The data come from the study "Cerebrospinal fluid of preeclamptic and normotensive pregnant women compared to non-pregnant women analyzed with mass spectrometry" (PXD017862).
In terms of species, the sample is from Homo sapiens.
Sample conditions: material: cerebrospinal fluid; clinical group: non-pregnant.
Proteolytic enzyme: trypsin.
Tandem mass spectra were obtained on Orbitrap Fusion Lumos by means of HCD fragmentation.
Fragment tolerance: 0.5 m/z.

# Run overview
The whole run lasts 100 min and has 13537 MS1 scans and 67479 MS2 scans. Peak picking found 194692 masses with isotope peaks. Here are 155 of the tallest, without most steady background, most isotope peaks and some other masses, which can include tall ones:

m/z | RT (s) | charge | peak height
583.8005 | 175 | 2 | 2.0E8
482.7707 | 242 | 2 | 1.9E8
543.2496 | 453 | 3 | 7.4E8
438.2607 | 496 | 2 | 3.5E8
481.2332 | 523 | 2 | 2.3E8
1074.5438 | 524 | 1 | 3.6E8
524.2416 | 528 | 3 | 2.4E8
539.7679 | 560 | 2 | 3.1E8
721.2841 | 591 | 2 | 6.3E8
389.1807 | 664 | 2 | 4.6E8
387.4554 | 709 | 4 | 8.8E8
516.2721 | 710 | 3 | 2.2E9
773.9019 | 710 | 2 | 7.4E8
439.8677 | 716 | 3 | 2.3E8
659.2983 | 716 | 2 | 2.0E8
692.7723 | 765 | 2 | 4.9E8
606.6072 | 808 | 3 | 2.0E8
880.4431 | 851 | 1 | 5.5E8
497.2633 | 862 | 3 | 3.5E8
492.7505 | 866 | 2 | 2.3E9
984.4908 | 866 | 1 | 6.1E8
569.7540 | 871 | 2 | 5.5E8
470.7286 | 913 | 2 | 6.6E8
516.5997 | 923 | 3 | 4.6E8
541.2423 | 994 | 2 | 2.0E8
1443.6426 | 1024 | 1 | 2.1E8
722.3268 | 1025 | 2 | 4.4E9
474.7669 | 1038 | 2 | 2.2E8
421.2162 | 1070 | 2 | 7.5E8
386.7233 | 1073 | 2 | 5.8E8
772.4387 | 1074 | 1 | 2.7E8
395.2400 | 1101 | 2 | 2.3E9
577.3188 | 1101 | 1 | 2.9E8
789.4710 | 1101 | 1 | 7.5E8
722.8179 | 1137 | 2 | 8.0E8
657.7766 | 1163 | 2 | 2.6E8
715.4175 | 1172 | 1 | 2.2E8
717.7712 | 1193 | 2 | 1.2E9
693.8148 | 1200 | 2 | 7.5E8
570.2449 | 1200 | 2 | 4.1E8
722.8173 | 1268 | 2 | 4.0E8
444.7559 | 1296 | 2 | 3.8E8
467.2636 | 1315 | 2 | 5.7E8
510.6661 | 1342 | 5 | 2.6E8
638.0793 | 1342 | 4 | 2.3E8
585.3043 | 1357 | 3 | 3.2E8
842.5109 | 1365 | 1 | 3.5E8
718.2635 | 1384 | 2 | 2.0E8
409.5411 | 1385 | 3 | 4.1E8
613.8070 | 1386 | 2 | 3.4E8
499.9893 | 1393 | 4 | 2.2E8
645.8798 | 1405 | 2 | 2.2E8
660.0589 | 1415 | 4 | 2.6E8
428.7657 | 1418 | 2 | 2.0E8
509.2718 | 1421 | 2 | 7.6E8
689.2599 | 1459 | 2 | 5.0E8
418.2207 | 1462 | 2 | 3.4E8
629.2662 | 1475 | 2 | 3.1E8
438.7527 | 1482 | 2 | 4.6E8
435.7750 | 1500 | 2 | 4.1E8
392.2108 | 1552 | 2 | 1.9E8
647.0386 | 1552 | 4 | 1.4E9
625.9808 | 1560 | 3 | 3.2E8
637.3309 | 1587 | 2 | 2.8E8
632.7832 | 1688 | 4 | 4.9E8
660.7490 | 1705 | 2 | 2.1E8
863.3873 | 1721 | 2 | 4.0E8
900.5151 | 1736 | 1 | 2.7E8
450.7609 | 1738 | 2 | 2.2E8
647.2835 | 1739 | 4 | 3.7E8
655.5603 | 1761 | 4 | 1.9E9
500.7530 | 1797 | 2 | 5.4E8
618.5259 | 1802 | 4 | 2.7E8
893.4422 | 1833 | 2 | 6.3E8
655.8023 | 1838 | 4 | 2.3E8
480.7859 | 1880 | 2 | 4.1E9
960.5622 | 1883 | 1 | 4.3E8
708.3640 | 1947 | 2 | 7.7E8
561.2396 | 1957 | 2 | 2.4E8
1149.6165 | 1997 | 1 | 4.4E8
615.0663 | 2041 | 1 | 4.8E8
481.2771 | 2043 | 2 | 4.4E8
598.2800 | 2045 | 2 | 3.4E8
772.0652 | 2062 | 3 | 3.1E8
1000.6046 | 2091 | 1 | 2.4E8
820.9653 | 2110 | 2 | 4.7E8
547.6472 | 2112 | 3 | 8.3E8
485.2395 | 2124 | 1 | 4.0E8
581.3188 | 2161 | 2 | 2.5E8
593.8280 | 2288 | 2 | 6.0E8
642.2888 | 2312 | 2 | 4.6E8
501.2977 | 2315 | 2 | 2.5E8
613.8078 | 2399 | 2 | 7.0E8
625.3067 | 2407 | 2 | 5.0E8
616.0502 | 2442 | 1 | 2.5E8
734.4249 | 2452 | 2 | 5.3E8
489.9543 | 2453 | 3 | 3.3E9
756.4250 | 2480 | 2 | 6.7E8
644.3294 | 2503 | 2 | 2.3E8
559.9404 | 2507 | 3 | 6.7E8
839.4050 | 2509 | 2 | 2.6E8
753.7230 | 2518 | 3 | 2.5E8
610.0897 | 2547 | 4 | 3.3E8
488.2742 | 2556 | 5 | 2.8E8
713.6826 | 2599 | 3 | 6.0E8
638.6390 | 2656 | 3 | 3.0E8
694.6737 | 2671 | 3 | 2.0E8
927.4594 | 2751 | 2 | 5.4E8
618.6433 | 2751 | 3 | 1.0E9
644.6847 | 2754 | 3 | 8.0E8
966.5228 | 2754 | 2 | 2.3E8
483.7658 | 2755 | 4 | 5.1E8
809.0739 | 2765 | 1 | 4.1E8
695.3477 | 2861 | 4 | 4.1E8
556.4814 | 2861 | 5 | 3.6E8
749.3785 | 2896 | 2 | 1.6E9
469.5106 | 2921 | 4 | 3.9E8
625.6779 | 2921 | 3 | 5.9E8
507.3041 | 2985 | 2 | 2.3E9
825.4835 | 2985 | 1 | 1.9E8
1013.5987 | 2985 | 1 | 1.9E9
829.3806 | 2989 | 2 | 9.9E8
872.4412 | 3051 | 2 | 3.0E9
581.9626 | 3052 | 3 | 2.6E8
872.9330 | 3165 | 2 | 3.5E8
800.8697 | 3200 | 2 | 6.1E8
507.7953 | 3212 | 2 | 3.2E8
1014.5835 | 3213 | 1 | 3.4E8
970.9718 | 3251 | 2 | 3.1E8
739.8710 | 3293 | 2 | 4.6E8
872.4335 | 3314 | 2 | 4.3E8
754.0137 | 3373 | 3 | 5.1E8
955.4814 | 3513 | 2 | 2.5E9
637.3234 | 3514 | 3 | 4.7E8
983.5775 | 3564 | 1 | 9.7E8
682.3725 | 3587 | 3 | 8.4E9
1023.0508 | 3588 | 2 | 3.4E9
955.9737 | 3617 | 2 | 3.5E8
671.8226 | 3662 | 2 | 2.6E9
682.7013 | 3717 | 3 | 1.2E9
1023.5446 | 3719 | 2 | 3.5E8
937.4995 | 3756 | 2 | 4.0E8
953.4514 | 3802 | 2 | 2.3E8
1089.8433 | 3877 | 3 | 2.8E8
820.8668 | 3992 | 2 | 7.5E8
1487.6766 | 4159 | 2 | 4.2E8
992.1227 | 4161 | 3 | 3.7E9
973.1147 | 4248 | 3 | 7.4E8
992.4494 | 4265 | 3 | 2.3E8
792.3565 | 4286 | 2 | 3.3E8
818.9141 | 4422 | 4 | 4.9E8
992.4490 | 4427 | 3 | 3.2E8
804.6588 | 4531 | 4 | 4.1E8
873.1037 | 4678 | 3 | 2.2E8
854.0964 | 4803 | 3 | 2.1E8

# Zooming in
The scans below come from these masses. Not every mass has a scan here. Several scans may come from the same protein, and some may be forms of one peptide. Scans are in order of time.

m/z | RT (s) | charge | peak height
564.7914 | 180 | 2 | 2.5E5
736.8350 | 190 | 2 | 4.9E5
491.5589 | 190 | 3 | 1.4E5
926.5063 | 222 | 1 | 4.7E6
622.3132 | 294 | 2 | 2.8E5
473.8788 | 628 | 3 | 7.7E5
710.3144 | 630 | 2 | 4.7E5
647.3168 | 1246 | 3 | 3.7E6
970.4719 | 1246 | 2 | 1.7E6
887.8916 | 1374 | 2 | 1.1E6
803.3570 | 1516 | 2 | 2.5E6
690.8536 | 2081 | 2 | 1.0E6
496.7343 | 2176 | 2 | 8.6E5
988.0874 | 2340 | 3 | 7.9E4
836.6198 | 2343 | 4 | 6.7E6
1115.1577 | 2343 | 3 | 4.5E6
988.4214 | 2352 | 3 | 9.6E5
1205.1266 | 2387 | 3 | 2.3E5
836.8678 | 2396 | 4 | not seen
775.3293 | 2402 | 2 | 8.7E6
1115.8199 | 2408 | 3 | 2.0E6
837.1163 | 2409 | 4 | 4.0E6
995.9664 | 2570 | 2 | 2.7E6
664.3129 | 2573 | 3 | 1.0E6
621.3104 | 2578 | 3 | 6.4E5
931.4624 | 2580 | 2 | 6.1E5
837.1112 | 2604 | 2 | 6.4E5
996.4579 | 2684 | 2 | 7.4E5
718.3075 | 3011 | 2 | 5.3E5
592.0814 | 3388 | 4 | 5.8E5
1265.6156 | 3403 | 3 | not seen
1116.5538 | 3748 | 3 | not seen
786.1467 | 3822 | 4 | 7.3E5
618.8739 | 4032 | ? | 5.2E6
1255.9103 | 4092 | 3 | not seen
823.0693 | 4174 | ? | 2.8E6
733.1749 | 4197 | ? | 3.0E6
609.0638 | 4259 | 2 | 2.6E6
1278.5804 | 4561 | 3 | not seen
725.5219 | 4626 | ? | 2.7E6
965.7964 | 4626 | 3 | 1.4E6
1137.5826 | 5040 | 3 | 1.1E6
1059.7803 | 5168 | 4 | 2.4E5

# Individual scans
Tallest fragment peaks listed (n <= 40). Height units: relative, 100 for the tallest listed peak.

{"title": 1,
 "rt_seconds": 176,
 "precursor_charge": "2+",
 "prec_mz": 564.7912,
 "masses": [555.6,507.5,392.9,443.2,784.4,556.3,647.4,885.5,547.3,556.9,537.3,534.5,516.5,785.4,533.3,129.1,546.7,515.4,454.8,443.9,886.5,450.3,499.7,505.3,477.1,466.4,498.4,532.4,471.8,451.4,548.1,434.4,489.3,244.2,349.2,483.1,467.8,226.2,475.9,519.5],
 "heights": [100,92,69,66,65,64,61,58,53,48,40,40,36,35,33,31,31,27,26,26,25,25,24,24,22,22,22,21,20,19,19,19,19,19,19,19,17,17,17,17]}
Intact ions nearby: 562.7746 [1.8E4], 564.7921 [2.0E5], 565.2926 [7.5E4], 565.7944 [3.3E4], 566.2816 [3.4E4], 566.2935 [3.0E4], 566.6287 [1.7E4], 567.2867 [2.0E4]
Putative peptide: DKTHNALSSR - confident
Protein: Reelin (RELN, P78509)
Ions assigned:
- b(2)-18, 226.2
- b(2), 244.2
- y(3), 349.2
- y(7)(2+), 392.9
- b(8)(2+) or y(8)-18(2+), 434.4
- y(8)(2+), 443.2
- y(9)(2+), 507.5
- y(5)-18, 515.4
- y(5), 533.3
- precursor-18(2+), 555.6
- y(6), 647.4
- y(7), 784.4
- y(7) iso1, 785.4
- y(8), 885.5
- y(8) iso1, 886.5

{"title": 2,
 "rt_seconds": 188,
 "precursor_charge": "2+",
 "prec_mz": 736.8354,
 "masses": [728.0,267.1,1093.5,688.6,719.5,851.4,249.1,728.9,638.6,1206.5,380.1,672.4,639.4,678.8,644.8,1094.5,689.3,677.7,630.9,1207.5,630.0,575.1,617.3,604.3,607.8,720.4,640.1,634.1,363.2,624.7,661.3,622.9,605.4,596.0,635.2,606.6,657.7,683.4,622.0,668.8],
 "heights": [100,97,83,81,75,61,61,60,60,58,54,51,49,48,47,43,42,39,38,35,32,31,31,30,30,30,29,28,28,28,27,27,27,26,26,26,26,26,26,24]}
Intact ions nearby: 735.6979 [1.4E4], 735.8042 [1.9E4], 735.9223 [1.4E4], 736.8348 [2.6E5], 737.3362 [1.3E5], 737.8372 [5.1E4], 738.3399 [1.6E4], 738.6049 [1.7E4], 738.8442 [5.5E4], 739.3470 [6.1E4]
Putative peptide: EHLNQGSSQETDK - confident
Protein: Secretogranin-2 (SCG2, P13521)
Ions assigned:
- b(2)-18, 249.1
- b(2), 267.1
- y(3), 363.2
- b(3), 380.1
- b(5)-18, 604.3
- b(6)-18, 661.3
- y(12)(2+), 672.4
- precursor-18(2+), 728.0
- y(8), 851.4
- y(10), 1093.5
- y(10) iso1, 1094.5
- y(11), 1206.5
- y(11) iso1, 1207.5

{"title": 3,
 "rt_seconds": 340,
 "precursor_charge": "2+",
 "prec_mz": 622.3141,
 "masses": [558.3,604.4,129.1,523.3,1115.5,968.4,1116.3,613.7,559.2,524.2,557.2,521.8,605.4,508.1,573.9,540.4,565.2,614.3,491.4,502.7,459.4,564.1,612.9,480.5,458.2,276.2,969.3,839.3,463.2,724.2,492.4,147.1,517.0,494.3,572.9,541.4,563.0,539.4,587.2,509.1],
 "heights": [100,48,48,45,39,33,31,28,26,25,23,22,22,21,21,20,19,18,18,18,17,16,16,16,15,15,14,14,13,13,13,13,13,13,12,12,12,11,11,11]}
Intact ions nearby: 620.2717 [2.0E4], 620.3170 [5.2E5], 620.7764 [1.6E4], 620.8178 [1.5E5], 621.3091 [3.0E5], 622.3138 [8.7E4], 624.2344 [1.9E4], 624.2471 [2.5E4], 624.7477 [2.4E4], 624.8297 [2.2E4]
Putative peptide: KYLSFEAEEK - confident
Protein: Pogo transposable element with ZNF domain (POGZ, Q7Z3K3)
Ions assigned:
- y(1)-18, 129.1
- y(1), 147.1
- y(2), 276.2
- y(4)-18, 458.2
- y(9)(2+), 558.3
- y(5)-18, 587.2
- y(7) or b(7), 839.3
- b(8), 968.4
- b(8) iso1, 969.3
- y(9), 1115.5
- y(9) iso1, 1116.3

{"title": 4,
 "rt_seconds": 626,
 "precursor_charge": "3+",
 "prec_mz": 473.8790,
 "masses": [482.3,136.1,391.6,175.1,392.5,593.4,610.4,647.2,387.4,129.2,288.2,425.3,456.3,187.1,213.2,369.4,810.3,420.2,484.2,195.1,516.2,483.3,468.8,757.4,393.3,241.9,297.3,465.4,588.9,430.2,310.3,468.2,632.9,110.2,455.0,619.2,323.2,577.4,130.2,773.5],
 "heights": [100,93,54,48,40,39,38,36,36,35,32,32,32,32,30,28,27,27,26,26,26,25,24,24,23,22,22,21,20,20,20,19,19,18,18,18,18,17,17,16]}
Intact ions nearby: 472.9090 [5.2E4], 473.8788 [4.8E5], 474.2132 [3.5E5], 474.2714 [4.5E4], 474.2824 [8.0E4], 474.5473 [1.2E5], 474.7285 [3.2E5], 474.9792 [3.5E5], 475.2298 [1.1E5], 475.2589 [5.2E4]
Putative peptide: GGEHCYYQGHIR - confident
Protein: Disintegrin and metalloproteinase domain-containing protein 22 (ADAM22, Q9P0K1)
Ions assigned:
- Imm-H, 110.2
- Imm-Y, 136.1
- y(1), 175.1
- y(3)(2+), 213.2
- y(4)(2+), 241.9
- y(2), 288.2
- y(6)(2+), 387.4
- y(3), 425.3
- y(11)(3+), 455.0
- precursor-18(3+), 468.2
- y(7)(2+), 468.8
- y(4), 482.3
- y(4) iso1, 483.3
- b(5), 484.2
- y(9)(2+), 588.9
- y(5)-17, 593.4
- y(5), 610.4
- b(6), 647.2
- y(6), 773.5
- b(7), 810.3

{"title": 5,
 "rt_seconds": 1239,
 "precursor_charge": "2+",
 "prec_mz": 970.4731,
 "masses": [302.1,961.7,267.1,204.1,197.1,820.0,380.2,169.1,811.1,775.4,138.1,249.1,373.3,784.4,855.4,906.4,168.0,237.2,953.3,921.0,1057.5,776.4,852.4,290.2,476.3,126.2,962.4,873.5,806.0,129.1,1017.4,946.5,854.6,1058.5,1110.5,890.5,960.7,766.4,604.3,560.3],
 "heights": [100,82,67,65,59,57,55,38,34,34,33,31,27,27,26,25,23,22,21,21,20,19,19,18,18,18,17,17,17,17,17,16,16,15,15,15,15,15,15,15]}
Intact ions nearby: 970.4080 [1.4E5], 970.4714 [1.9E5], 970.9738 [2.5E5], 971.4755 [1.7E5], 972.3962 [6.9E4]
Putative peptide: EHLNQGSSQETDKLAPVS - probable
Protein: Secretogranin-2 (SCG2, P13521)
Ions assigned:
- b(2)-18, 249.1
- b(2), 267.1
- y(3), 302.1
- y(4), 373.3
- b(3), 380.2
- b(4)-18, 476.3
- b(5)-18, 604.3
- b(7), 766.4
- b(14)(2+), 784.4
- b(15)(2+), 820.0
- precursor-18(2+), 961.7
- b(10), 1110.5

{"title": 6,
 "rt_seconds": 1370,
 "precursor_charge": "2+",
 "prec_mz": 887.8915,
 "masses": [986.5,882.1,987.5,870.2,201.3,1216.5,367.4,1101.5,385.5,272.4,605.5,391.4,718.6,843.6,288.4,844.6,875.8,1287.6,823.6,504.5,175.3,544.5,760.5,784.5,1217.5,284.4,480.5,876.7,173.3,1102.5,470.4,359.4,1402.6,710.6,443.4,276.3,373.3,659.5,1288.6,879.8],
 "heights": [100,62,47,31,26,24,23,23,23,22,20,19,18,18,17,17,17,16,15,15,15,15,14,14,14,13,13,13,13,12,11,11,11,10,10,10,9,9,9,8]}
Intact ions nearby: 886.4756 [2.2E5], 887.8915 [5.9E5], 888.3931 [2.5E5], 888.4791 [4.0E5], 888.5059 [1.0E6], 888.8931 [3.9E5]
Putative peptide: AEATDADDPETDNAALR - confident
Protein: Cadherin-15 (CDH15, P55291)
Ions assigned:
- a(2), 173.3
- y(1), 175.3
- b(2), 201.3
- b(3), 272.4
- y(2), 288.4
- y(3), 359.4
- b(4), 373.3
- b(5)-18, 470.4
- y(5), 544.5
- y(6), 659.5
- y(7), 760.5
- y(9), 986.5
- y(9) iso1, 987.5
- y(10), 1101.5
- y(10) iso1, 1102.5
- y(11), 1216.5
- y(11) iso1, 1217.5
- y(12), 1287.6
- y(12) iso1, 1288.6
- y(13), 1402.6

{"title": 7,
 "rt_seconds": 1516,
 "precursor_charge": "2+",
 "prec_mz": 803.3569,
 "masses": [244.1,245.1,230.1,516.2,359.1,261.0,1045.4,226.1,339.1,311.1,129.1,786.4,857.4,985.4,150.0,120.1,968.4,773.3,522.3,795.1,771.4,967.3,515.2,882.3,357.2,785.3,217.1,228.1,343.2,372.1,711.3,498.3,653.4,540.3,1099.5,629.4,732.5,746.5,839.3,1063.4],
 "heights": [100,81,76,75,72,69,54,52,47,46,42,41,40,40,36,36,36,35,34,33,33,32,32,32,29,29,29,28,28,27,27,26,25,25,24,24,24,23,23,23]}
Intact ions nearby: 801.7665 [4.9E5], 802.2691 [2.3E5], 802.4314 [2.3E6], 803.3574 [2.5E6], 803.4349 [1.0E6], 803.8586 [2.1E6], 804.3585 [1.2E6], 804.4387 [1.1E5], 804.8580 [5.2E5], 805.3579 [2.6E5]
Putative peptide: ENIEKNEQINDEM - probable
Protein: Secretogranin-2 (SCG2, P13521)
Ions assigned:
- y(1), 150.0
- b(2)-18, 226.1
- b(2), 244.1
- b(3)-18, 339.1
- b(3), 357.2
- b(6)-17, 711.3
- b(7)-18, 839.3
- b(7), 857.4
- b(8)-17, 968.4
- b(8), 985.4

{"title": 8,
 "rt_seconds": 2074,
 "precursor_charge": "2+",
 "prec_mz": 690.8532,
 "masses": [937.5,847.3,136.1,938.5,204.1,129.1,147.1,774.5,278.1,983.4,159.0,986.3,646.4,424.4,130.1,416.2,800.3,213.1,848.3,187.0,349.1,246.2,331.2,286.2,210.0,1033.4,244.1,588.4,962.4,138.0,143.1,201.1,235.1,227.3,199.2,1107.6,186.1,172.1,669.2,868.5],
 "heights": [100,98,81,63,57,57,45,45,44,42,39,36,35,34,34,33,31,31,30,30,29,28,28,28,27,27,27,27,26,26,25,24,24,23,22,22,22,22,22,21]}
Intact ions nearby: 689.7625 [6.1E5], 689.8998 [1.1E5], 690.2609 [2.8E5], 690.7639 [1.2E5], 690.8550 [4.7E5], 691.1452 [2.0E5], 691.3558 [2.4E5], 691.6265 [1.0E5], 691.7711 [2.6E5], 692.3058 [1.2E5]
Putative peptide: ASDGLYQDTALVK - confident
Protein: Protocadherin Fat 2 (FAT2, Q9NYQ8)
Ions assigned:
- y(1)-18, 129.1
- Imm-Y, 136.1
- y(1), 147.1
- b(2), 159.0
- y(2), 246.2
- b(4), 331.2
- a(5), 416.2
- y(6), 646.4
- y(7), 774.5
- y(8), 937.5
- y(8) iso1, 938.5
- y(10), 1107.6

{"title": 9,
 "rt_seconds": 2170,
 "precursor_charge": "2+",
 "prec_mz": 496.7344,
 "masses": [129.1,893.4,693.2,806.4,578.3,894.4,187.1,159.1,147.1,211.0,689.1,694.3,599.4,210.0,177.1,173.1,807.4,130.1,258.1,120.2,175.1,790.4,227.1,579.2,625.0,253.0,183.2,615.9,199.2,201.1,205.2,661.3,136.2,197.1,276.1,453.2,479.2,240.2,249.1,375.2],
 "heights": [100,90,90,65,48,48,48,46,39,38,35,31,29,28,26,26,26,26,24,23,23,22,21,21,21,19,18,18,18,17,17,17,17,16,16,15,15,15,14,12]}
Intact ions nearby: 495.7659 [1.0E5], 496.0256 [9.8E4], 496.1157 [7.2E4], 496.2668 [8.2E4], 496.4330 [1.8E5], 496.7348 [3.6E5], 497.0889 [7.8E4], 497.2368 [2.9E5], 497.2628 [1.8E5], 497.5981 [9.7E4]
Putative peptide: VSIDNWCR - confident
Protein: Amyloid beta precursor like protein 2 (APLP2, Q06481)
Ions assigned:
- y(1), 175.1
- b(2), 187.1
- y(4), 578.3
- y(4) iso1, 579.2
- y(5), 693.2
- y(5) iso1, 694.3
- a(7), 790.4
- y(6), 806.4
- y(6) iso1, 807.4
- y(7), 893.4
- y(7) iso1, 894.4

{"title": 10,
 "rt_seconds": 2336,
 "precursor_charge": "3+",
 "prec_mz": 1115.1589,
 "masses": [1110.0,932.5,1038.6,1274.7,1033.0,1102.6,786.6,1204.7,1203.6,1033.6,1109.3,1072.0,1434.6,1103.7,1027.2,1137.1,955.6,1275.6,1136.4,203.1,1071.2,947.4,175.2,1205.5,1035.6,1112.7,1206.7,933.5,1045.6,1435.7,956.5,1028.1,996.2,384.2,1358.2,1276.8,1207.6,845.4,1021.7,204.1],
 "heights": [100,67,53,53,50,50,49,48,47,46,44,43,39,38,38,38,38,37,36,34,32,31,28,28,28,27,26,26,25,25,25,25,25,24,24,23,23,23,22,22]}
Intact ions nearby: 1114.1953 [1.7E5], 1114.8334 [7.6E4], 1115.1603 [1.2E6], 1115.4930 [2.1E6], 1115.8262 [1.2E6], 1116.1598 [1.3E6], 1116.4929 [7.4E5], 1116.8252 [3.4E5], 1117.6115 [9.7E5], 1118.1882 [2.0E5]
Putative peptide: MVQEQC[Carbamidomethyl]C[Carbamidomethyl]HSQLEELHC[Carbamidomethyl]ATGISLANEQDR - probable
Protein: Fibulin-1 (FBLN1, P23142)
Ions assigned:
- y(1), 175.2
- a(2), 203.1
- y(14)(2+), 786.6
- y(7), 845.4
- y(8), 932.5
- y(8) iso1, 933.5
- b(15)(2+), 955.6
- y(25)(3+), 996.2
- b(16)(2+), 1035.6
- y(26)(3+), 1038.6
- y(9), 1045.6
- b(17)(2+), 1071.2
- y(10), 1102.6
- y(10) iso1, 1103.7
- precursor-18(3+), 1109.3
- b(18)-18(2+), 1112.7
- y(20)(2+), 1136.4
- y(11), 1203.6
- y(21)(2+), 1204.7
- y(12), 1274.7
- y(12) iso1, 1275.6
- y(13), 1434.6
- y(13) iso1, 1435.7

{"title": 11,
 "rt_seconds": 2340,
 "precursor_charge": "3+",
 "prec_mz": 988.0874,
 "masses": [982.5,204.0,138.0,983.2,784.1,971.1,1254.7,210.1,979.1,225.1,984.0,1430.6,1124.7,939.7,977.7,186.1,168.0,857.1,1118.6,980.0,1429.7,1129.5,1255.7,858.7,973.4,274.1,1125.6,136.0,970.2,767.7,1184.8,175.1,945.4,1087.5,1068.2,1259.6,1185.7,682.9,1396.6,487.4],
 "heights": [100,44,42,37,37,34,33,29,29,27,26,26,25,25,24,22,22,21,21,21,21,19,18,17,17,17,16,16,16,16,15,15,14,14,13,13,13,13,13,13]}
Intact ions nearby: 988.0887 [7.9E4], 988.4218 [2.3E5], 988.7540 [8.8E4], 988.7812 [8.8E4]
Putative peptide: HSC[Carbamidomethyl]QSDGNSIYFHGNEGSEFNFATTR - probable
Protein: Reelin (RELN, P78509)
Ions assigned:
- Imm-Y, 136.0
- y(1), 175.1
- b(2), 225.1
- b(9)(2+), 487.4
- b(13)(2+), 767.7
- y(14)(2+), 784.1
- b(9), 973.4
- precursor-18(3+), 982.5
- y(19)-17(2+) or y(19)-18(2+), 1087.5
- b(20)-18(2+), 1118.6
- y(20)(2+), 1124.7
- y(10), 1129.5
- b(21)(2+), 1184.8
- b(12), 1396.6
- y(13), 1429.7

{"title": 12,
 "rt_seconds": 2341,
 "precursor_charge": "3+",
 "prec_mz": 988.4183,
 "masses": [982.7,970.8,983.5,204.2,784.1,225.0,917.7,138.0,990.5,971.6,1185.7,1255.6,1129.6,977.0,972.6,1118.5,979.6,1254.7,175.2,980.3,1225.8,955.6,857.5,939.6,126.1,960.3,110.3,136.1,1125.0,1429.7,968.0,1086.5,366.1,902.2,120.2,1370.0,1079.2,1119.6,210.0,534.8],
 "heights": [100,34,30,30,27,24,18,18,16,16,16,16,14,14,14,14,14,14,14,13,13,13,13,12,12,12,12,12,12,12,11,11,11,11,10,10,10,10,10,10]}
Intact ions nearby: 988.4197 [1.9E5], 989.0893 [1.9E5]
Putative peptide: HSC[Carbamidomethyl]QSDGNSIYFHGNEGSEFNFATTR isolated at M+1 - possible; HSC[Carbamidomethyl]QSDGNSIYFHGN[Deamidated]EGSEFNFATTR - unlikely; HSC[Carbamidomethyl]QSDGN[Deamidated]SIYFHGNEGSEFNFATTR - unlikely
Protein: Reelin (RELN, P78509), if the peptide is right
Ions assigned (first sequence):
- Imm-H, 110.3
- Imm-F, 120.2
- Imm-Y, 136.1
- y(1), 175.2
- b(2) or y(4)(2+), 225.0
- y(14)(2+), 784.1
- y(15)(2+), 857.5
- b(16)(2+), 917.7
- b(9)-18, 955.6
- b(10), 1086.5
- b(20)-18(2+), 1118.5
- y(20)(2+), 1125.0
- y(10), 1129.6
- y(22)(2+), 1225.8
- y(24)(2+), 1370.0
- y(13), 1429.7

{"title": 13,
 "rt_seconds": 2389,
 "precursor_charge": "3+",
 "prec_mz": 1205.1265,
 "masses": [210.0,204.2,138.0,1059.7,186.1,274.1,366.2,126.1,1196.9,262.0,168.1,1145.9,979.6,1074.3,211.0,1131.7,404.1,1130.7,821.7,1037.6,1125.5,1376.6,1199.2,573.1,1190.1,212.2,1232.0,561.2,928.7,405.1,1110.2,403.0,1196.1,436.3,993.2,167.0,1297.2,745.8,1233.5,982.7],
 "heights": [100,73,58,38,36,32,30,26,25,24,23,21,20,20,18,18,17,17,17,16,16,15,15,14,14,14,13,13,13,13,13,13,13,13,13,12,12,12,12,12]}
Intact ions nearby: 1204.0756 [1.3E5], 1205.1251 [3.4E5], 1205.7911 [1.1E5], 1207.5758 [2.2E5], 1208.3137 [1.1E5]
Putative peptide: TC[Carbamidomethyl]QDINEC[Carbamidomethyl]ETTNEC[Carbamidomethyl]REDEMC[Carbamidomethyl]WN[Deamidated]YHGGFR isolated at M+1 - possible; TC[Carbamidomethyl]QDINEC[Carbamidomethyl]ETTN[Deamidated]EC[Carbamidomethyl]REDEMC[Carbamidomethyl]WNYHGGFR isolated at M+1 - unlikely
Protein: EGF-containing fibulin-like extracellular matrix protein 1 (EFEMP1, Q12805)
Ions assigned (first sequence):
- b(2), 262.0
- y(4), 436.3
- y(5), 573.1
- y(19)(3+), 821.7
- y(8), 1037.6
- b(24)(3+), 1059.7
- y(16)(2+), 1074.3
- y(17)(2+), 1130.7
- y(19)(2+), 1232.0
- b(10)-18, 1233.5
- y(21)(2+), 1376.6

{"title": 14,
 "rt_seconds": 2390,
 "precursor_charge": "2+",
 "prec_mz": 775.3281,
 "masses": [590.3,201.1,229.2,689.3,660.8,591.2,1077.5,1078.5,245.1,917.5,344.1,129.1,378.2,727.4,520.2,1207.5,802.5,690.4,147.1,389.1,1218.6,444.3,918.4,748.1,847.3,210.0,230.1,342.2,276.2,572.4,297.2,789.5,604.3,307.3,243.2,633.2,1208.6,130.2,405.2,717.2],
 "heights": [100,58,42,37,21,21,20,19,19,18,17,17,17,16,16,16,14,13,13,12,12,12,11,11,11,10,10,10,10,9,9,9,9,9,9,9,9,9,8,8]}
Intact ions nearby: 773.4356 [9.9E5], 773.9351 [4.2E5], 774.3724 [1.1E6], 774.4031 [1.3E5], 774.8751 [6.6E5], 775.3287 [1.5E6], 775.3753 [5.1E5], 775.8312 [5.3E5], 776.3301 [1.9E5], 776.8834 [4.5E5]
Putative peptide: DIDEC[Carbamidomethyl]DIVPDAC[Carbamidomethyl]K - confident
Protein: EGF-containing fibulin-like extracellular matrix protein 1 (EFEMP1, Q12805)
Ions assigned:
- y(1)-18, 129.1
- y(1), 147.1
- a(2), 201.1
- b(2), 229.2
- y(2), 307.3
- b(3), 344.1
- y(3), 378.2
- y(5), 590.3
- y(5) iso1, 591.2
- b(5), 633.2
- y(6), 689.3
- y(6) iso1, 690.4
- b(6), 748.1
- y(7), 802.5
- y(8), 917.5
- y(8) iso1, 918.4
- y(9), 1077.5

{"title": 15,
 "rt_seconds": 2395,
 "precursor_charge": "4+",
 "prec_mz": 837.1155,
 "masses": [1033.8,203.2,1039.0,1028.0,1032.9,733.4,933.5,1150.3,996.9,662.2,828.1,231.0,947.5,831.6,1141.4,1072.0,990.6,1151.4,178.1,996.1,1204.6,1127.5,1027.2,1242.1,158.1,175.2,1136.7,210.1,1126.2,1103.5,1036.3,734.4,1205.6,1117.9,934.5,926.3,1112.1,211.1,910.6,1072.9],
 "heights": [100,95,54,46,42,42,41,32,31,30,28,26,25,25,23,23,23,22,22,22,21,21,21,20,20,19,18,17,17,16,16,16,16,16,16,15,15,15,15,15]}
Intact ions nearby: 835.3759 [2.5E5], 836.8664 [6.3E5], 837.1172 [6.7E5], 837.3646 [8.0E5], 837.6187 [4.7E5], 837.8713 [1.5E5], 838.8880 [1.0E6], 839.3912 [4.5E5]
Putative peptide: MVQEQC[Carbamidomethyl]C[Carbamidomethyl]HSQLEELHC[Carbamidomethyl]ATGISLANEQ[Deamidated]DR isolated at M+1 - probable
Protein: Fibulin-1 (FBLN1, P23142)
Ions assigned:
- y(1)-17, 158.1
- y(1), 175.2
- a(2), 203.2
- y(3)(2+), 210.1
- b(2), 231.0
- y(5), 662.2
- y(6), 733.4
- y(6) iso1, 734.4
- y(23)(3+), 910.6
- y(8), 933.5
- y(8) iso1, 934.5
- y(25)(3+), 996.1
- y(26)(3+), 1039.0
- y(27)(3+), 1072.0
- y(10), 1103.5
- y(20)(2+), 1136.7
- b(19)(2+), 1150.3
- y(11), 1204.6
- y(11) iso1, 1205.6

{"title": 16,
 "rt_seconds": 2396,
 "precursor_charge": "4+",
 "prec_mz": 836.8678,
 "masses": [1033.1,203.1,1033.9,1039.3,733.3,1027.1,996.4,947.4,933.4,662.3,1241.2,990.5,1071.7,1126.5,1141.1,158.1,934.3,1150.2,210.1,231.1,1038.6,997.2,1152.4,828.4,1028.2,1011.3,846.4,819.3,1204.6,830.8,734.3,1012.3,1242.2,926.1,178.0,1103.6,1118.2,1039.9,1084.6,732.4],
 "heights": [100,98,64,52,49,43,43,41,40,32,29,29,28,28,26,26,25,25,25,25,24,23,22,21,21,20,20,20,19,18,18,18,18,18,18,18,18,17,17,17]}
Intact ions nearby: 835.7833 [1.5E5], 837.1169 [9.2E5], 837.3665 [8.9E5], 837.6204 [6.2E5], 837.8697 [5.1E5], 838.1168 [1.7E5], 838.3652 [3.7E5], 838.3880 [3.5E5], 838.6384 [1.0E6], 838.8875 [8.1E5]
Putative peptide: MVQEQC[Carbamidomethyl]C[Carbamidomethyl]HSQLEELHC[Carbamidomethyl]ATGISLANEQ[Deamidated]DR - possible; MVQEQC[Carbamidomethyl]C[Carbamidomethyl]HSQLEELHC[Carbamidomethyl]ATGISLAN[Deamidated]EQDR - unlikely
Positional isomers that this scan does not fully resolve.
Protein: Fibulin-1 (FBLN1, P23142)
Ions assigned (first sequence):
- y(1)-17, 158.1
- a(2), 203.1
- y(3)(2+), 210.1
- b(2), 231.1
- y(5), 662.3
- y(6), 733.3
- y(6) iso1, 734.3
- y(7)-18, 828.4
- b(13)(2+), 830.8
- y(7), 846.4
- y(8), 933.4
- y(8) iso1, 934.3
- y(25)(3+), 996.4
- y(26)(3+), 1039.3
- y(10), 1103.6
- b(19)-18(2+), 1141.1
- b(19)(2+), 1150.2
- y(11), 1204.6
- b(21)-18(2+), 1241.2

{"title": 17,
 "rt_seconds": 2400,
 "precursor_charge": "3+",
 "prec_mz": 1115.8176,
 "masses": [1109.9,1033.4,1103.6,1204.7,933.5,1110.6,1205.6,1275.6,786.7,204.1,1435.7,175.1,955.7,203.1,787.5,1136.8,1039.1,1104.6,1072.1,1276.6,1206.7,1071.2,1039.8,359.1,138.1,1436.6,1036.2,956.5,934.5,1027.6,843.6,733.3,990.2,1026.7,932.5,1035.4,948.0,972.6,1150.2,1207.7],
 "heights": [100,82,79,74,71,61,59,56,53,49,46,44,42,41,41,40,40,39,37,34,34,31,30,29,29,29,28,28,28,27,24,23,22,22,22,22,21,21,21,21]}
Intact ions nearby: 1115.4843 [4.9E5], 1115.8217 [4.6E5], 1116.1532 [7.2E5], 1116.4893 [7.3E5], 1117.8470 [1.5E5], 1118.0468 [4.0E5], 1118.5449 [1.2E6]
Putative peptide: MVQEQC[Carbamidomethyl]C[Carbamidomethyl]HSQLEELHC[Carbamidomethyl]ATGISLAN[Deamidated]EQDR isolated at M+1 - possible; MVQEQC[Carbamidomethyl]C[Carbamidomethyl]HSQLEELHC[Carbamidomethyl]ATGISLANEQ[Deamidated]DR isolated at M+1 - unlikely
Protein: Fibulin-1 (FBLN1, P23142)
Ions assigned (first sequence):
- y(1), 175.1
- a(2), 203.1
- b(3), 359.1
- y(6), 733.3
- y(14)(2+), 786.7
- y(15)(2+), 843.6
- y(8), 933.5
- y(8) iso1, 934.5
- b(15)(2+), 955.7
- y(17)(2+), 972.6
- y(25)-18(3+), 990.2
- b(16)-18(2+), 1026.7
- b(16)(2+), 1035.4
- y(26)(3+), 1039.1
- b(17)(2+), 1071.2
- y(27)(3+), 1072.1
- y(10), 1103.6
- y(10) iso1, 1104.6
- precursor-18(3+), 1109.9
- y(20)(2+), 1136.8
- b(19)(2+), 1150.2
- y(11), 1204.7
- y(11) iso1, 1205.6
- y(12), 1275.6
- y(12) iso1, 1276.6
- y(13), 1435.7
- y(13) iso1, 1436.6

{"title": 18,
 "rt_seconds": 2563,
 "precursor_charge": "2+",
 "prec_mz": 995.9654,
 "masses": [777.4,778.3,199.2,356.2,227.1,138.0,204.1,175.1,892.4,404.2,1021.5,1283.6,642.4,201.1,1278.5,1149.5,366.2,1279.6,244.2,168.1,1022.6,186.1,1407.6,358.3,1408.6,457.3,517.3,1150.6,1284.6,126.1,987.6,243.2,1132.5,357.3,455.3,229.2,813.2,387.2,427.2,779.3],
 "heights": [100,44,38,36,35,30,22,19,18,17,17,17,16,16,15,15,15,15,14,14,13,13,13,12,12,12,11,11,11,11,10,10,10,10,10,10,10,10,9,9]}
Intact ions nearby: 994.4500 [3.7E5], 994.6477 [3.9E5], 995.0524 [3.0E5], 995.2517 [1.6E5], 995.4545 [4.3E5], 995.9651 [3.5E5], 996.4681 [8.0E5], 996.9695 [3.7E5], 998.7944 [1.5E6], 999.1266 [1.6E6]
Putative peptide: IIEVEEEQEDPYLNDR - confident
Protein: Fibulin-1 (FBLN1, P23142)
Ions assigned:
- y(1), 175.1
- a(2), 199.2
- b(2), 227.1
- b(3), 356.2
- b(3) iso1, 357.3
- y(3)-17, 387.2
- y(3), 404.2
- a(4), 427.2
- b(4), 455.3
- y(4), 517.3
- y(6), 777.4
- y(6) iso1, 778.3
- y(7), 892.4
- y(8), 1021.5
- y(8) iso1, 1022.6
- y(9)-17, 1132.5
- y(9), 1149.5
- y(9) iso1, 1150.6
- y(10), 1278.5
- y(10) iso1, 1279.6
- a(11), 1283.6
- y(11), 1407.6
- y(11) iso1, 1408.6

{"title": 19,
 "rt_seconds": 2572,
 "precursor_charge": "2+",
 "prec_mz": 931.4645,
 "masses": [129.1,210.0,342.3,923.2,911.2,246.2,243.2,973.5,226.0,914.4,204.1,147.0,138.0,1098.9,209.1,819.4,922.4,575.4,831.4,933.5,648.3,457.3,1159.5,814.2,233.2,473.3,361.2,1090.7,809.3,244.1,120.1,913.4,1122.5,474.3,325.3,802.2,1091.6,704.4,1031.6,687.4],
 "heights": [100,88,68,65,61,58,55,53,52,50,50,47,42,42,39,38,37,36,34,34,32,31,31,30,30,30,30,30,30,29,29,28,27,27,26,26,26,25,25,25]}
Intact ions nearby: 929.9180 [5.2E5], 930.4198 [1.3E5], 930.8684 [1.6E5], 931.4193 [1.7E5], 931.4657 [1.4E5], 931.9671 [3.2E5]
Putative peptide: NKVDENMVIDETLDVK - confident
Protein: Amyloid beta precursor like protein 2 (APLP2, Q06481)
Ions assigned:
- y(1)-18, 129.1
- y(1), 147.0
- b(2)-17, 226.0
- b(2), 243.2
- y(2), 246.2
- b(3)-17, 325.3
- b(3), 342.3
- y(3), 361.2
- b(4), 457.3
- y(4), 474.3
- y(5), 575.4
- y(6)-17, 687.4
- y(6), 704.4
- y(7), 819.4
- b(7), 831.4
- b(8)-17, 913.4
- precursor-18(2+), 922.4
- y(9), 1031.6

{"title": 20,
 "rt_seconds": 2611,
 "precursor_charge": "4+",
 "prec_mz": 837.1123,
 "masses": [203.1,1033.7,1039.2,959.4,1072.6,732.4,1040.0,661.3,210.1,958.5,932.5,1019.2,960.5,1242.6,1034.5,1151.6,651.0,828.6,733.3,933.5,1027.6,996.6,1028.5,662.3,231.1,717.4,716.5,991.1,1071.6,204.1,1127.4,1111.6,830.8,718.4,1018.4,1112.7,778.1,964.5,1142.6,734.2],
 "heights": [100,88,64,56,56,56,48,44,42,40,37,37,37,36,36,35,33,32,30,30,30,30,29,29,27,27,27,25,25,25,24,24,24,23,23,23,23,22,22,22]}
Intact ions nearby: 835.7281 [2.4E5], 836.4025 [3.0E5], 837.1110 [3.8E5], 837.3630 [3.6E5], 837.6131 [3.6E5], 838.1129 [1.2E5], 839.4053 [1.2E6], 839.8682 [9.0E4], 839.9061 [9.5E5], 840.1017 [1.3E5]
Putative peptide: MVQEQ[Deamidated]C[Carbamidomethyl]C[Carbamidomethyl]HSQLEELHC[Carbamidomethyl]ATGISLANEQDR isolated at M+1 - unlikely; MVQEQC[Carbamidomethyl]C[Carbamidomethyl]HSQ[Deamidated]LEELHC[Carbamidomethyl]ATGISLANEQDR isolated at M+1 - unlikely; MVQ[Deamidated]EQ[Deamidated]C[Carbamidomethyl]C[Carbamidomethyl]HSQLEELHC[Carbamidomethyl]ATGISLANEQDR - unlikely; MVQEQ[Deamidated]C[Carbamidomethyl]C[Carbamidomethyl]HSQ[Deamidated]LEELHC[Carbamidomethyl]ATGISLANEQDR - unlikely
Protein: Fibulin-1 (FBLN1, P23142), if the peptide is right
Ions assigned (first sequence):
- a(2), 203.1
- b(2), 231.1
- y(5), 661.3
- y(6), 732.4
- y(6) iso1, 733.3
- b(13)(2+), 830.8
- y(8), 932.5
- b(26)(3+), 1019.2
- y(26)(3+), 1039.2
- b(17)(2+), 1071.6
- y(20)-18(2+) or y(20)-17(2+), 1127.4

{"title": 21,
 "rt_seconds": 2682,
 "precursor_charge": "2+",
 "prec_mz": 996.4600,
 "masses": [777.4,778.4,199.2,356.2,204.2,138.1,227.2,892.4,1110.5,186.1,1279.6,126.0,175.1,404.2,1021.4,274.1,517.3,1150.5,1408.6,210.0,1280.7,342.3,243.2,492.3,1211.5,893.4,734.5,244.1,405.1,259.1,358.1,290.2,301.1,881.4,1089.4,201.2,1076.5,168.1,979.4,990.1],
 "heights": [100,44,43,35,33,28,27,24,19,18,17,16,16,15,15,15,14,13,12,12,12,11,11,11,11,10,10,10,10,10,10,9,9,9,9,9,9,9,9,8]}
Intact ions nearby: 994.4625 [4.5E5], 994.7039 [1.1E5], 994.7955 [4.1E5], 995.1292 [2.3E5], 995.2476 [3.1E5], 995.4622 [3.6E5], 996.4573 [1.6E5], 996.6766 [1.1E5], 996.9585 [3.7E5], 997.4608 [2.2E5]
Compared with scan 18, the neutral mass is about 0.99 Da heavier. The peaks in common include scan 18's b(2), b(3), y(1), y(3), y(4), y(6), y(7) and y(8).
Putative peptide: IIEVEEEQ[Deamidated]EDPYLNDR - confident
Protein: Fibulin-1 (FBLN1, P23142)
Ions assigned:
- y(1), 175.1
- a(2), 199.2
- b(2), 227.2
- y(2), 290.2
- b(3), 356.2
- y(3), 404.2
- y(4), 517.3
- y(6), 777.4
- y(6) iso1, 778.4
- y(7), 892.4
- y(7) iso1, 893.4
- y(8), 1021.4
- y(9), 1150.5
- y(10), 1279.6
- y(10) iso1, 1280.7
- y(11), 1408.6

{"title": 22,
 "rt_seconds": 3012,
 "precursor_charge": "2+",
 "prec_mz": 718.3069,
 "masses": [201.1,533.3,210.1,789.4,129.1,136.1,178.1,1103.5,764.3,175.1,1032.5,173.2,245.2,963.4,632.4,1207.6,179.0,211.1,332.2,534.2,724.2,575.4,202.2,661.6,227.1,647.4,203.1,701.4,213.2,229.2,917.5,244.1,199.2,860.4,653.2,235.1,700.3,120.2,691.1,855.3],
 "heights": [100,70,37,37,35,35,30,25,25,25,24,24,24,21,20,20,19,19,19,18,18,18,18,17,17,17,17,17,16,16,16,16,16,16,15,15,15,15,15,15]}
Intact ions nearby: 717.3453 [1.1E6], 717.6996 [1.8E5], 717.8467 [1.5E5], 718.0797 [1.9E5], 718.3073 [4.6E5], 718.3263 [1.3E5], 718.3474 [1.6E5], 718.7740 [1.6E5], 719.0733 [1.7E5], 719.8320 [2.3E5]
Putative peptide: DIDECDIVPDACK - confident
Protein: EGF-containing fibulin-like extracellular matrix protein 1 (EFEMP1, Q12805)
Ions assigned:
- y(1)-18, 129.1
- a(2), 201.1
- b(2), 229.2
- y(5), 533.3
- y(5) iso1, 534.2
- y(6), 632.4
- b(6), 691.1
- y(8), 860.4
- y(9), 963.4
- y(11), 1207.6

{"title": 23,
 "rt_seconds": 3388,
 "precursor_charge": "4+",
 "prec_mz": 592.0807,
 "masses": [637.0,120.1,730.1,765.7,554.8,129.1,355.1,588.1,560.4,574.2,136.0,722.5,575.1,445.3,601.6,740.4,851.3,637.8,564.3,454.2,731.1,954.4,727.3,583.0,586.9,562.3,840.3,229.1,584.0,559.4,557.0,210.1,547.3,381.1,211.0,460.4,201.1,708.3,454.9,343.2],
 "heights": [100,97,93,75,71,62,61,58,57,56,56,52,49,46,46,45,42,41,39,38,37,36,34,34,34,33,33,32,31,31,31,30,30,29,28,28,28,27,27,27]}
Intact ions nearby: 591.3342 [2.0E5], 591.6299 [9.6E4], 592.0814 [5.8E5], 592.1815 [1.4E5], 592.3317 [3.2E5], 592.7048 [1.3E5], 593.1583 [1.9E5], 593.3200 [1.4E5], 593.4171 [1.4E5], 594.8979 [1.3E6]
Putative peptide: none found

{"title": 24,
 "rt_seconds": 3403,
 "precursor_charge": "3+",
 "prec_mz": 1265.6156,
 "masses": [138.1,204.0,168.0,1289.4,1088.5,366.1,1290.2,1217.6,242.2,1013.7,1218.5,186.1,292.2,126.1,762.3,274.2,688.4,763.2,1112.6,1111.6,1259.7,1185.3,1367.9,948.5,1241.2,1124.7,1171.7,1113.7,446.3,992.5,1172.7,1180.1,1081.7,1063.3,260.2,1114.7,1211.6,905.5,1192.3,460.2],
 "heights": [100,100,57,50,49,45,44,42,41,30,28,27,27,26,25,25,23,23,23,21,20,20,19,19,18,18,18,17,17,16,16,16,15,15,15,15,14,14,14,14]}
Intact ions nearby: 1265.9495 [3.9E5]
Putative peptide: AAVYQPQPHPQPPPYGHC[Carbamidomethyl]VTDSGVVYSVGMQWLK isolated at M+1 - likely; AAVYQPQPHPQPPPYGHC[Carbamidomethyl]VTDSGVVYSVGMQ[Deamidated]WLK - unlikely
The extra dalton could be deamidation or an isotope peak.
Protein: Fibronectin (FN1, P02751)
Ions assigned (first sequence):
- b(2)-17, 126.1
- b(3) or y(2)-18, 242.2
- y(2), 260.2
- y(3), 446.3
- y(5)-17, 688.4
- y(6), 762.3
- y(8), 948.5
- b(9), 992.5
- b(18)(2+), 1013.7
- b(19)(2+), 1063.3
- y(9), 1111.6
- y(31)(3+), 1185.3
- y(21)(2+), 1192.3
- b(11), 1217.6
- b(11) iso1, 1218.5
- y(23)(2+), 1289.4

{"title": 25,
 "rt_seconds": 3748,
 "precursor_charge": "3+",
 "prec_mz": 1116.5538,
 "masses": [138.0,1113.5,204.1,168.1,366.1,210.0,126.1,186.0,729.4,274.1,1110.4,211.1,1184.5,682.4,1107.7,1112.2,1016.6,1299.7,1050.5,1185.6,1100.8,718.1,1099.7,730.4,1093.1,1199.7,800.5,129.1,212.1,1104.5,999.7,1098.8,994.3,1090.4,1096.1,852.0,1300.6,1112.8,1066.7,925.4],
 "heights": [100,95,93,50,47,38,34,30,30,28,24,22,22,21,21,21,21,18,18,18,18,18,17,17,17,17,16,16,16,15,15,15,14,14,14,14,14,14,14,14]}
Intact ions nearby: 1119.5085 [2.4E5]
Putative peptide: AFNNKGDGPYSLVAVIN[Deamidated]SAQDAPSEAPTEVGVK isolated at M+1 - likely; AFNNKGDGPYSLVAVINSAQ[Deamidated]DAPSEAPTEVGVK isolated at M+1 - unlikely
Protein: Contactin-1 (CNTN1, Q12860)
Ions assigned (first sequence):
- y(1)-18, 129.1
- b(13)(2+), 682.4
- b(14)(2+), 718.1
- y(7), 729.4
- y(7) iso1, 730.4
- y(8), 800.5
- b(18)(2+), 925.4
- y(10), 1016.6
- y(22)(2+), 1098.8
- precursor-18(3+), 1110.4
- y(11), 1113.5
- y(12), 1184.5
- y(12) iso1, 1185.6
- y(13), 1299.7

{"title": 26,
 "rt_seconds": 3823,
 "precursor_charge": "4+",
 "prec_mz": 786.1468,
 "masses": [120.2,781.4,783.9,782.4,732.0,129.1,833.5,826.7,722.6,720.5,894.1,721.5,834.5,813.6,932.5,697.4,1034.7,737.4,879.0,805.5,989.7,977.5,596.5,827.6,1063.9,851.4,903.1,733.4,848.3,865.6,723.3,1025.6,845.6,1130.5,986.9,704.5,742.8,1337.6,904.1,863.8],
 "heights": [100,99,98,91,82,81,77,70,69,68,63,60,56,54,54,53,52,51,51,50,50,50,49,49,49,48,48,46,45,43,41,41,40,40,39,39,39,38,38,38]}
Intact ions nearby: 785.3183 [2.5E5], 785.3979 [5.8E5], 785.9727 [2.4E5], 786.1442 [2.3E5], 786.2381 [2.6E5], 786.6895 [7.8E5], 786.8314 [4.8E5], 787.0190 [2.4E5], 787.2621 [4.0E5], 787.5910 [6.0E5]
Putative peptide: SCRPNDVTCVFDPVHTISHTVISLPTFR - possible
Protein: Fibulin-1 (FBLN1, P23142), if the peptide is right
Ions assigned:
- Imm-F, 120.2
- y(6), 720.5
- y(7), 833.5
- y(16)(2+), 903.1
- y(8), 932.5
- b(18)(2+), 986.9
- b(12), 1337.6

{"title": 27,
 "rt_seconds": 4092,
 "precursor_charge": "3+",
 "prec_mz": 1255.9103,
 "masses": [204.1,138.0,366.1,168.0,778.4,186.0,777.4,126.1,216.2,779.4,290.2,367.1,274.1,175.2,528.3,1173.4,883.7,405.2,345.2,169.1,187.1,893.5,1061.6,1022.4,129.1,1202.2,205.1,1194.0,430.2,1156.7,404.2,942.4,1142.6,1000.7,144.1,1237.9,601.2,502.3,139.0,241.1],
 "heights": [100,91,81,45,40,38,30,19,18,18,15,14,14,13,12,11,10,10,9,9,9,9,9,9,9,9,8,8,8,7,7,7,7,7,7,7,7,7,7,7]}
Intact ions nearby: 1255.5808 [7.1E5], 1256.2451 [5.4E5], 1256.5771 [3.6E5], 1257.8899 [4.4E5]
Putative peptide: SQETGDLDVGGLQETDKIIEVEEEQEDPYLN[Deamidated]DR isolated at M+1 - probable
Protein: Fibulin-1 (FBLN1, P23142)
Ions assigned:
- y(1), 175.2
- b(2), 216.2
- y(2), 290.2
- b(3), 345.2
- y(3), 405.2
- b(6)-17, 601.2
- y(6), 778.4
- y(6) iso1, 779.4
- y(14)(2+), 883.7
- y(7), 893.5
- b(19)(2+), 1000.7
- y(8), 1022.4

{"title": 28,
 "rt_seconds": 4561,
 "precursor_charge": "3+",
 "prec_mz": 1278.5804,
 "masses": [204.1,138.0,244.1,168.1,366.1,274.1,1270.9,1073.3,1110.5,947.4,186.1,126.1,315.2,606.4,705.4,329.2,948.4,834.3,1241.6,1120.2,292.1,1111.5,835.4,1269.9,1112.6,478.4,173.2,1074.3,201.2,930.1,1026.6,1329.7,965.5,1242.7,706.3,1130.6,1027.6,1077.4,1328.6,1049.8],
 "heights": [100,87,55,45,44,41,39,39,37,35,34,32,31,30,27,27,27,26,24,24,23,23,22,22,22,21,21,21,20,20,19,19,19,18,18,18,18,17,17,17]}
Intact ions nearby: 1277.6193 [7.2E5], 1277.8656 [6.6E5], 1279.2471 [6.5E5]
Putative peptide: SIQYTDAGEYIC[Carbamidomethyl]TASN[Deamidated]TIGQDSQSMYLEVQYAPK isolated at M+1 - likely; SIQYTDAGEYIC[Carbamidomethyl]TASNTIGQDSQ[Deamidated]SMYLEVQYAPK isolated at M+1 - unlikely
Protein: Neural cell adhesion molecule 1 (NCAM1, P13591)
Ions assigned (first sequence):
- a(2), 173.2
- b(2), 201.2
- y(2), 244.1
- y(3), 315.2
- b(3), 329.2
- y(4), 478.4
- y(5), 606.4
- y(6), 705.4
- y(7), 834.3
- b(17)-18(2+), 930.1
- y(8), 947.4
- y(8) iso1, 948.4
- b(9), 965.5
- y(9), 1110.5
- y(9) iso1, 1111.5
- y(20)(2+), 1130.6
- y(10), 1241.6
- y(10) iso1, 1242.7
- y(11), 1328.6

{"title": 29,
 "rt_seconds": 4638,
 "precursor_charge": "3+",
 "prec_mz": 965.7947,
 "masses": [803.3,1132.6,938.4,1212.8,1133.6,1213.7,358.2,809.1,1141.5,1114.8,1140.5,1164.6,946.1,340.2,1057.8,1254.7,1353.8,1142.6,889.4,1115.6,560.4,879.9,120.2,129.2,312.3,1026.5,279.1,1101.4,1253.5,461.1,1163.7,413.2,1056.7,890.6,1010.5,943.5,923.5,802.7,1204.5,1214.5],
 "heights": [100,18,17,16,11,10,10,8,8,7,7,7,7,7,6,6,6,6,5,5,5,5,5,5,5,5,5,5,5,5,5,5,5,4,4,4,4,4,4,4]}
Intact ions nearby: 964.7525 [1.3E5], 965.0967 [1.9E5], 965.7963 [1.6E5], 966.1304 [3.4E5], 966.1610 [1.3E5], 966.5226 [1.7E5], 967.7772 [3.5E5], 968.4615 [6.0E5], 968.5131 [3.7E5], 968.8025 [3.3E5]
Putative peptide: ELDLPVDLDDISEADLDHPDLFQNR isolated at M+1 - probable
Protein: Secretogranin-2 (SCG2, P13521)
Ions assigned:
- Imm-F, 120.2
- b(3)-18, 340.2
- b(3), 358.2
- y(21)(3+), 809.1
- y(7), 889.4
- b(9), 1010.5
- y(8), 1026.5
- y(19)(2+), 1114.8
- y(9), 1141.5
- y(9) iso1, 1142.6
- y(21)(2+), 1212.8
- y(10), 1254.7

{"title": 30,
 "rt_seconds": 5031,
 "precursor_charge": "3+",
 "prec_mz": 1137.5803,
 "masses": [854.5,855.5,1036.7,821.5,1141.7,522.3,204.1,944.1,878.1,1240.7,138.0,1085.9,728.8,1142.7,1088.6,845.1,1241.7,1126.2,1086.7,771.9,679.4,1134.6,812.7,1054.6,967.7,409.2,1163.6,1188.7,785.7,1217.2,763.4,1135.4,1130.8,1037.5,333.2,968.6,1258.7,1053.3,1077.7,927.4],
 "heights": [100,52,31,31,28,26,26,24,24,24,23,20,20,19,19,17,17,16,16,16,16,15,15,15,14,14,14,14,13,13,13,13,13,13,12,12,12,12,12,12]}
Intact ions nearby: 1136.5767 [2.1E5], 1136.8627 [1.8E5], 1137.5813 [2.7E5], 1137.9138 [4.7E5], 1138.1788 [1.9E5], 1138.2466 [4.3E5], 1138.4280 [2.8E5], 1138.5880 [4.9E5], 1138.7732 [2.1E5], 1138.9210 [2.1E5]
Putative peptide: NAPTPQEFREGEDAVIVCDVVSSLPPTIIWK - probable
Protein: Neural cell adhesion molecule 1 (NCAM1, P13591)
Ions assigned:
- y(2), 333.2
- b(14)(2+), 771.9
- b(15)(2+), 821.5
- y(7), 854.5
- y(7) iso1, 855.5
- b(16)(2+), 878.1
- b(17)(2+), 927.4
- y(8), 967.7
- b(19)(2+), 1036.7
- y(9), 1054.6
- b(20)(2+), 1085.9
- y(10), 1141.7
- y(10) iso1, 1142.7
- y(11), 1240.7
- y(11) iso1, 1241.7

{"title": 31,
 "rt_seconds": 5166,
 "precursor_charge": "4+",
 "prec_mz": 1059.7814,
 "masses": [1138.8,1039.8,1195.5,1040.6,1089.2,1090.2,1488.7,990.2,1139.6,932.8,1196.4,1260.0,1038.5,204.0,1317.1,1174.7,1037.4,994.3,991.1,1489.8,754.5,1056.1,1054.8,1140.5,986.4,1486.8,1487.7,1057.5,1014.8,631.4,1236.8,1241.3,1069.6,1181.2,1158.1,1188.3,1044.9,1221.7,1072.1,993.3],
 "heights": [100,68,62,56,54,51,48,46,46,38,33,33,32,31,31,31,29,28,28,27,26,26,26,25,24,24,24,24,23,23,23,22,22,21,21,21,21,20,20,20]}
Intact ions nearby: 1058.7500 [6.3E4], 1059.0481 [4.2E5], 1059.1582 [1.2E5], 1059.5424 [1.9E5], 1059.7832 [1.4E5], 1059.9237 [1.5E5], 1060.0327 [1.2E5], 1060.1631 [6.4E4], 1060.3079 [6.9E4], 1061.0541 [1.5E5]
Putative peptide: AFALDLGGSTLEDPTDLEIVVVDQNDNRPAFLQEAFTGR isolated at M+2 - unlikely; AFALDLGGSTLEDPTDLEIVVVDQNDN[Deamidated]RPAFLQEAFTGR isolated at M+1 - unlikely; AFALDLGGSTLEDPTDLEIVVVDQNDNRPAFLQ[Deamidated]EAFTGR isolated at M+1 - unlikely; AFALDLGGSTLEDPTDLEIVVVDQN[Deamidated]DNRPAFLQEAFTGR isolated at M+1 - unlikely
The extra dalton could be deamidation or an isotope peak.
Protein: Cadherin-15 (CDH15, P55291)
Ions assigned (first sequence):
- b(6), 631.4
- y(16)(2+), 932.8
- y(17)(2+), 990.2
- y(18)(2+), 1039.8
- precursor-18(4+), 1054.8
- y(19)(2+), 1089.2
- y(20)(2+), 1138.8
- y(21)(2+), 1195.5
- y(11), 1236.8
- b(24)-18(2+), 1241.3
- y(22)(2+), 1260.0
- b(15), 1488.7
- b(15) iso1, 1489.8

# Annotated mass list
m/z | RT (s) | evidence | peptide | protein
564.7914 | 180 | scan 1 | DKTHNALSSR | RELN
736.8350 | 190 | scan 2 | EHLNQGSSQETDK | SCG2
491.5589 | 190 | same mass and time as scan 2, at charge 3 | EHLNQGSSQETDK | SCG2
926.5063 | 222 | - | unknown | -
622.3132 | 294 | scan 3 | KYLSFEAEEK | POGZ
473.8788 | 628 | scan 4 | GGEHCYYQGHIR | ADAM22
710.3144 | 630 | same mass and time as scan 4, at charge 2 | GGEHCYYQGHIR | ADAM22
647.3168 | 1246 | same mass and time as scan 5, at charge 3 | EHLNQGSSQETDKLAPVS | SCG2
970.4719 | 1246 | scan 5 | EHLNQGSSQETDKLAPVS | SCG2
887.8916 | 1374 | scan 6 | AEATDADDPETDNAALR | CDH15
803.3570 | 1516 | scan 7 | ENIEKNEQINDEM | SCG2
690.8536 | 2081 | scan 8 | ASDGLYQDTALVK | FAT2
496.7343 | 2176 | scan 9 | VSIDNWCR | APLP2
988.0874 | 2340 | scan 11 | HSC[Carbamidomethyl]QSDGNSIYFHGNEGSEFNFATTR | RELN
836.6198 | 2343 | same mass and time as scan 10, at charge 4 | MVQEQC[Carbamidomethyl]C[Carbamidomethyl]HSQLEELHC[Carbamidomethyl]ATGISLANEQDR | FBLN1
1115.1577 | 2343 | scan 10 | MVQEQC[Carbamidomethyl]C[Carbamidomethyl]HSQLEELHC[Carbamidomethyl]ATGISLANEQDR | FBLN1
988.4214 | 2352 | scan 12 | HSC[Carbamidomethyl]QSDGNSIYFHGNEGSEFNFATTR isolated at M+1 (only a guess) | RELN, if the peptide is right
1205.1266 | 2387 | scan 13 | TC[Carbamidomethyl]QDINEC[Carbamidomethyl]ETTNEC[Carbamidomethyl]REDEMC[Carbamidomethyl]WN[Deamidated]YHGGFR isolated at M+1 (uncertain) | EFEMP1
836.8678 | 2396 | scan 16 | MVQEQC[Carbamidomethyl]C[Carbamidomethyl]HSQLEELHC[Carbamidomethyl]ATGISLANEQ[Deamidated]DR (site uncertain) | FBLN1
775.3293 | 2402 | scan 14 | DIDEC[Carbamidomethyl]DIVPDAC[Carbamidomethyl]K | EFEMP1
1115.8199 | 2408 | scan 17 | MVQEQC[Carbamidomethyl]C[Carbamidomethyl]HSQLEELHC[Carbamidomethyl]ATGISLAN[Deamidated]EQDR isolated at M+1 (uncertain) | FBLN1
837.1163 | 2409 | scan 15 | MVQEQC[Carbamidomethyl]C[Carbamidomethyl]HSQLEELHC[Carbamidomethyl]ATGISLANEQ[Deamidated]DR isolated at M+1 | FBLN1
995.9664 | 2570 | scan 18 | IIEVEEEQEDPYLNDR | FBLN1
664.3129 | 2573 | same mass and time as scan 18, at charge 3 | IIEVEEEQEDPYLNDR | FBLN1
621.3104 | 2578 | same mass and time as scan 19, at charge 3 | NKVDENMVIDETLDVK | APLP2
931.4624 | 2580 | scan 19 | NKVDENMVIDETLDVK | APLP2
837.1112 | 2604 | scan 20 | MVQEQ[Deamidated]C[Carbamidomethyl]C[Carbamidomethyl]HSQLEELHC[Carbamidomethyl]ATGISLANEQDR isolated at M+1 (only a guess) | FBLN1, if the peptide is right
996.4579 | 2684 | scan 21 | IIEVEEEQ[Deamidated]EDPYLNDR | FBLN1
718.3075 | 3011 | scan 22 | DIDECDIVPDACK | EFEMP1
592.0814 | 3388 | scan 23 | unknown | -
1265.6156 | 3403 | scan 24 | AAVYQPQPHPQPPPYGHC[Carbamidomethyl]VTDSGVVYSVGMQWLK isolated at M+1 (uncertain) | FN1
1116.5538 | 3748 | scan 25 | AFNNKGDGPYSLVAVIN[Deamidated]SAQDAPSEAPTEVGVK isolated at M+1 (uncertain) | CNTN1
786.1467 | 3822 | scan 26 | SCRPNDVTCVFDPVHTISHTVISLPTFR (uncertain) | FBLN1, if the peptide is right
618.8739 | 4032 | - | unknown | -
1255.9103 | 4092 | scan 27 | SQETGDLDVGGLQETDKIIEVEEEQEDPYLN[Deamidated]DR isolated at M+1 | FBLN1
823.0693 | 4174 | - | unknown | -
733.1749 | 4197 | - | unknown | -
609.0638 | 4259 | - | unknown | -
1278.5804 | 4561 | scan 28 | SIQYTDAGEYIC[Carbamidomethyl]TASN[Deamidated]TIGQDSQSMYLEVQYAPK isolated at M+1 (uncertain) | NCAM1
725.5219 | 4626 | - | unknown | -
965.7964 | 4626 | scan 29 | ELDLPVDLDDISEADLDHPDLFQNR isolated at M+1 | SCG2
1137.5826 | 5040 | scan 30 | NAPTPQEFREGEDAVIVCDVVSSLPPTIIWK | NCAM1
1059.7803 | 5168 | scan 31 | AFALDLGGSTLEDPTDLEIVVVDQNDNRPAFLQEAFTGR isolated at M+2 (uncertain) | CDH15

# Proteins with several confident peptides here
- Scans 1 and 11: 2 peptides of Reelin (RELN, P78509). These scans cover residues 382-407 and 3101-3110 of its 3460 residues. Scan 12 may belong here too.
- Scans 2, 5, 7 and 29: 4 peptides of Secretogranin-2 (SCG2, P13521). These scans cover residues 270-282, 384-408 and 549-566 of its 617 residues.
- Scans 6 and 31: 2 peptides of Cadherin-15 (CDH15, P55291). These scans cover residues 122-160 and 174-190 of its 814 residues.
- Scans 9 and 19: 2 peptides of Amyloid beta precursor like protein 2 (APLP2, Q06481). These scans cover residues 110-117 and 647-662 of its 763 residues.
- Scans 10, 15, 16, 17, 18, 21 and 27: 3 peptides of Fibulin-1 (FBLN1, P23142). These scans cover residues 63-90 and 147-179 of its 703 residues. Scans 20 and 26 may belong here too.
- Scans 13, 14 and 22: 2 peptides of EGF-containing fibulin-like extracellular matrix protein 1 (EFEMP1, Q12805). These scans cover residues 44-56 and 331-358 of its 493 residues.
- Scans 28 and 30: 2 peptides of Neural cell adhesion molecule 1 (NCAM1, P13591). These scans cover residues 122-152 and 384-417 of its 858 residues.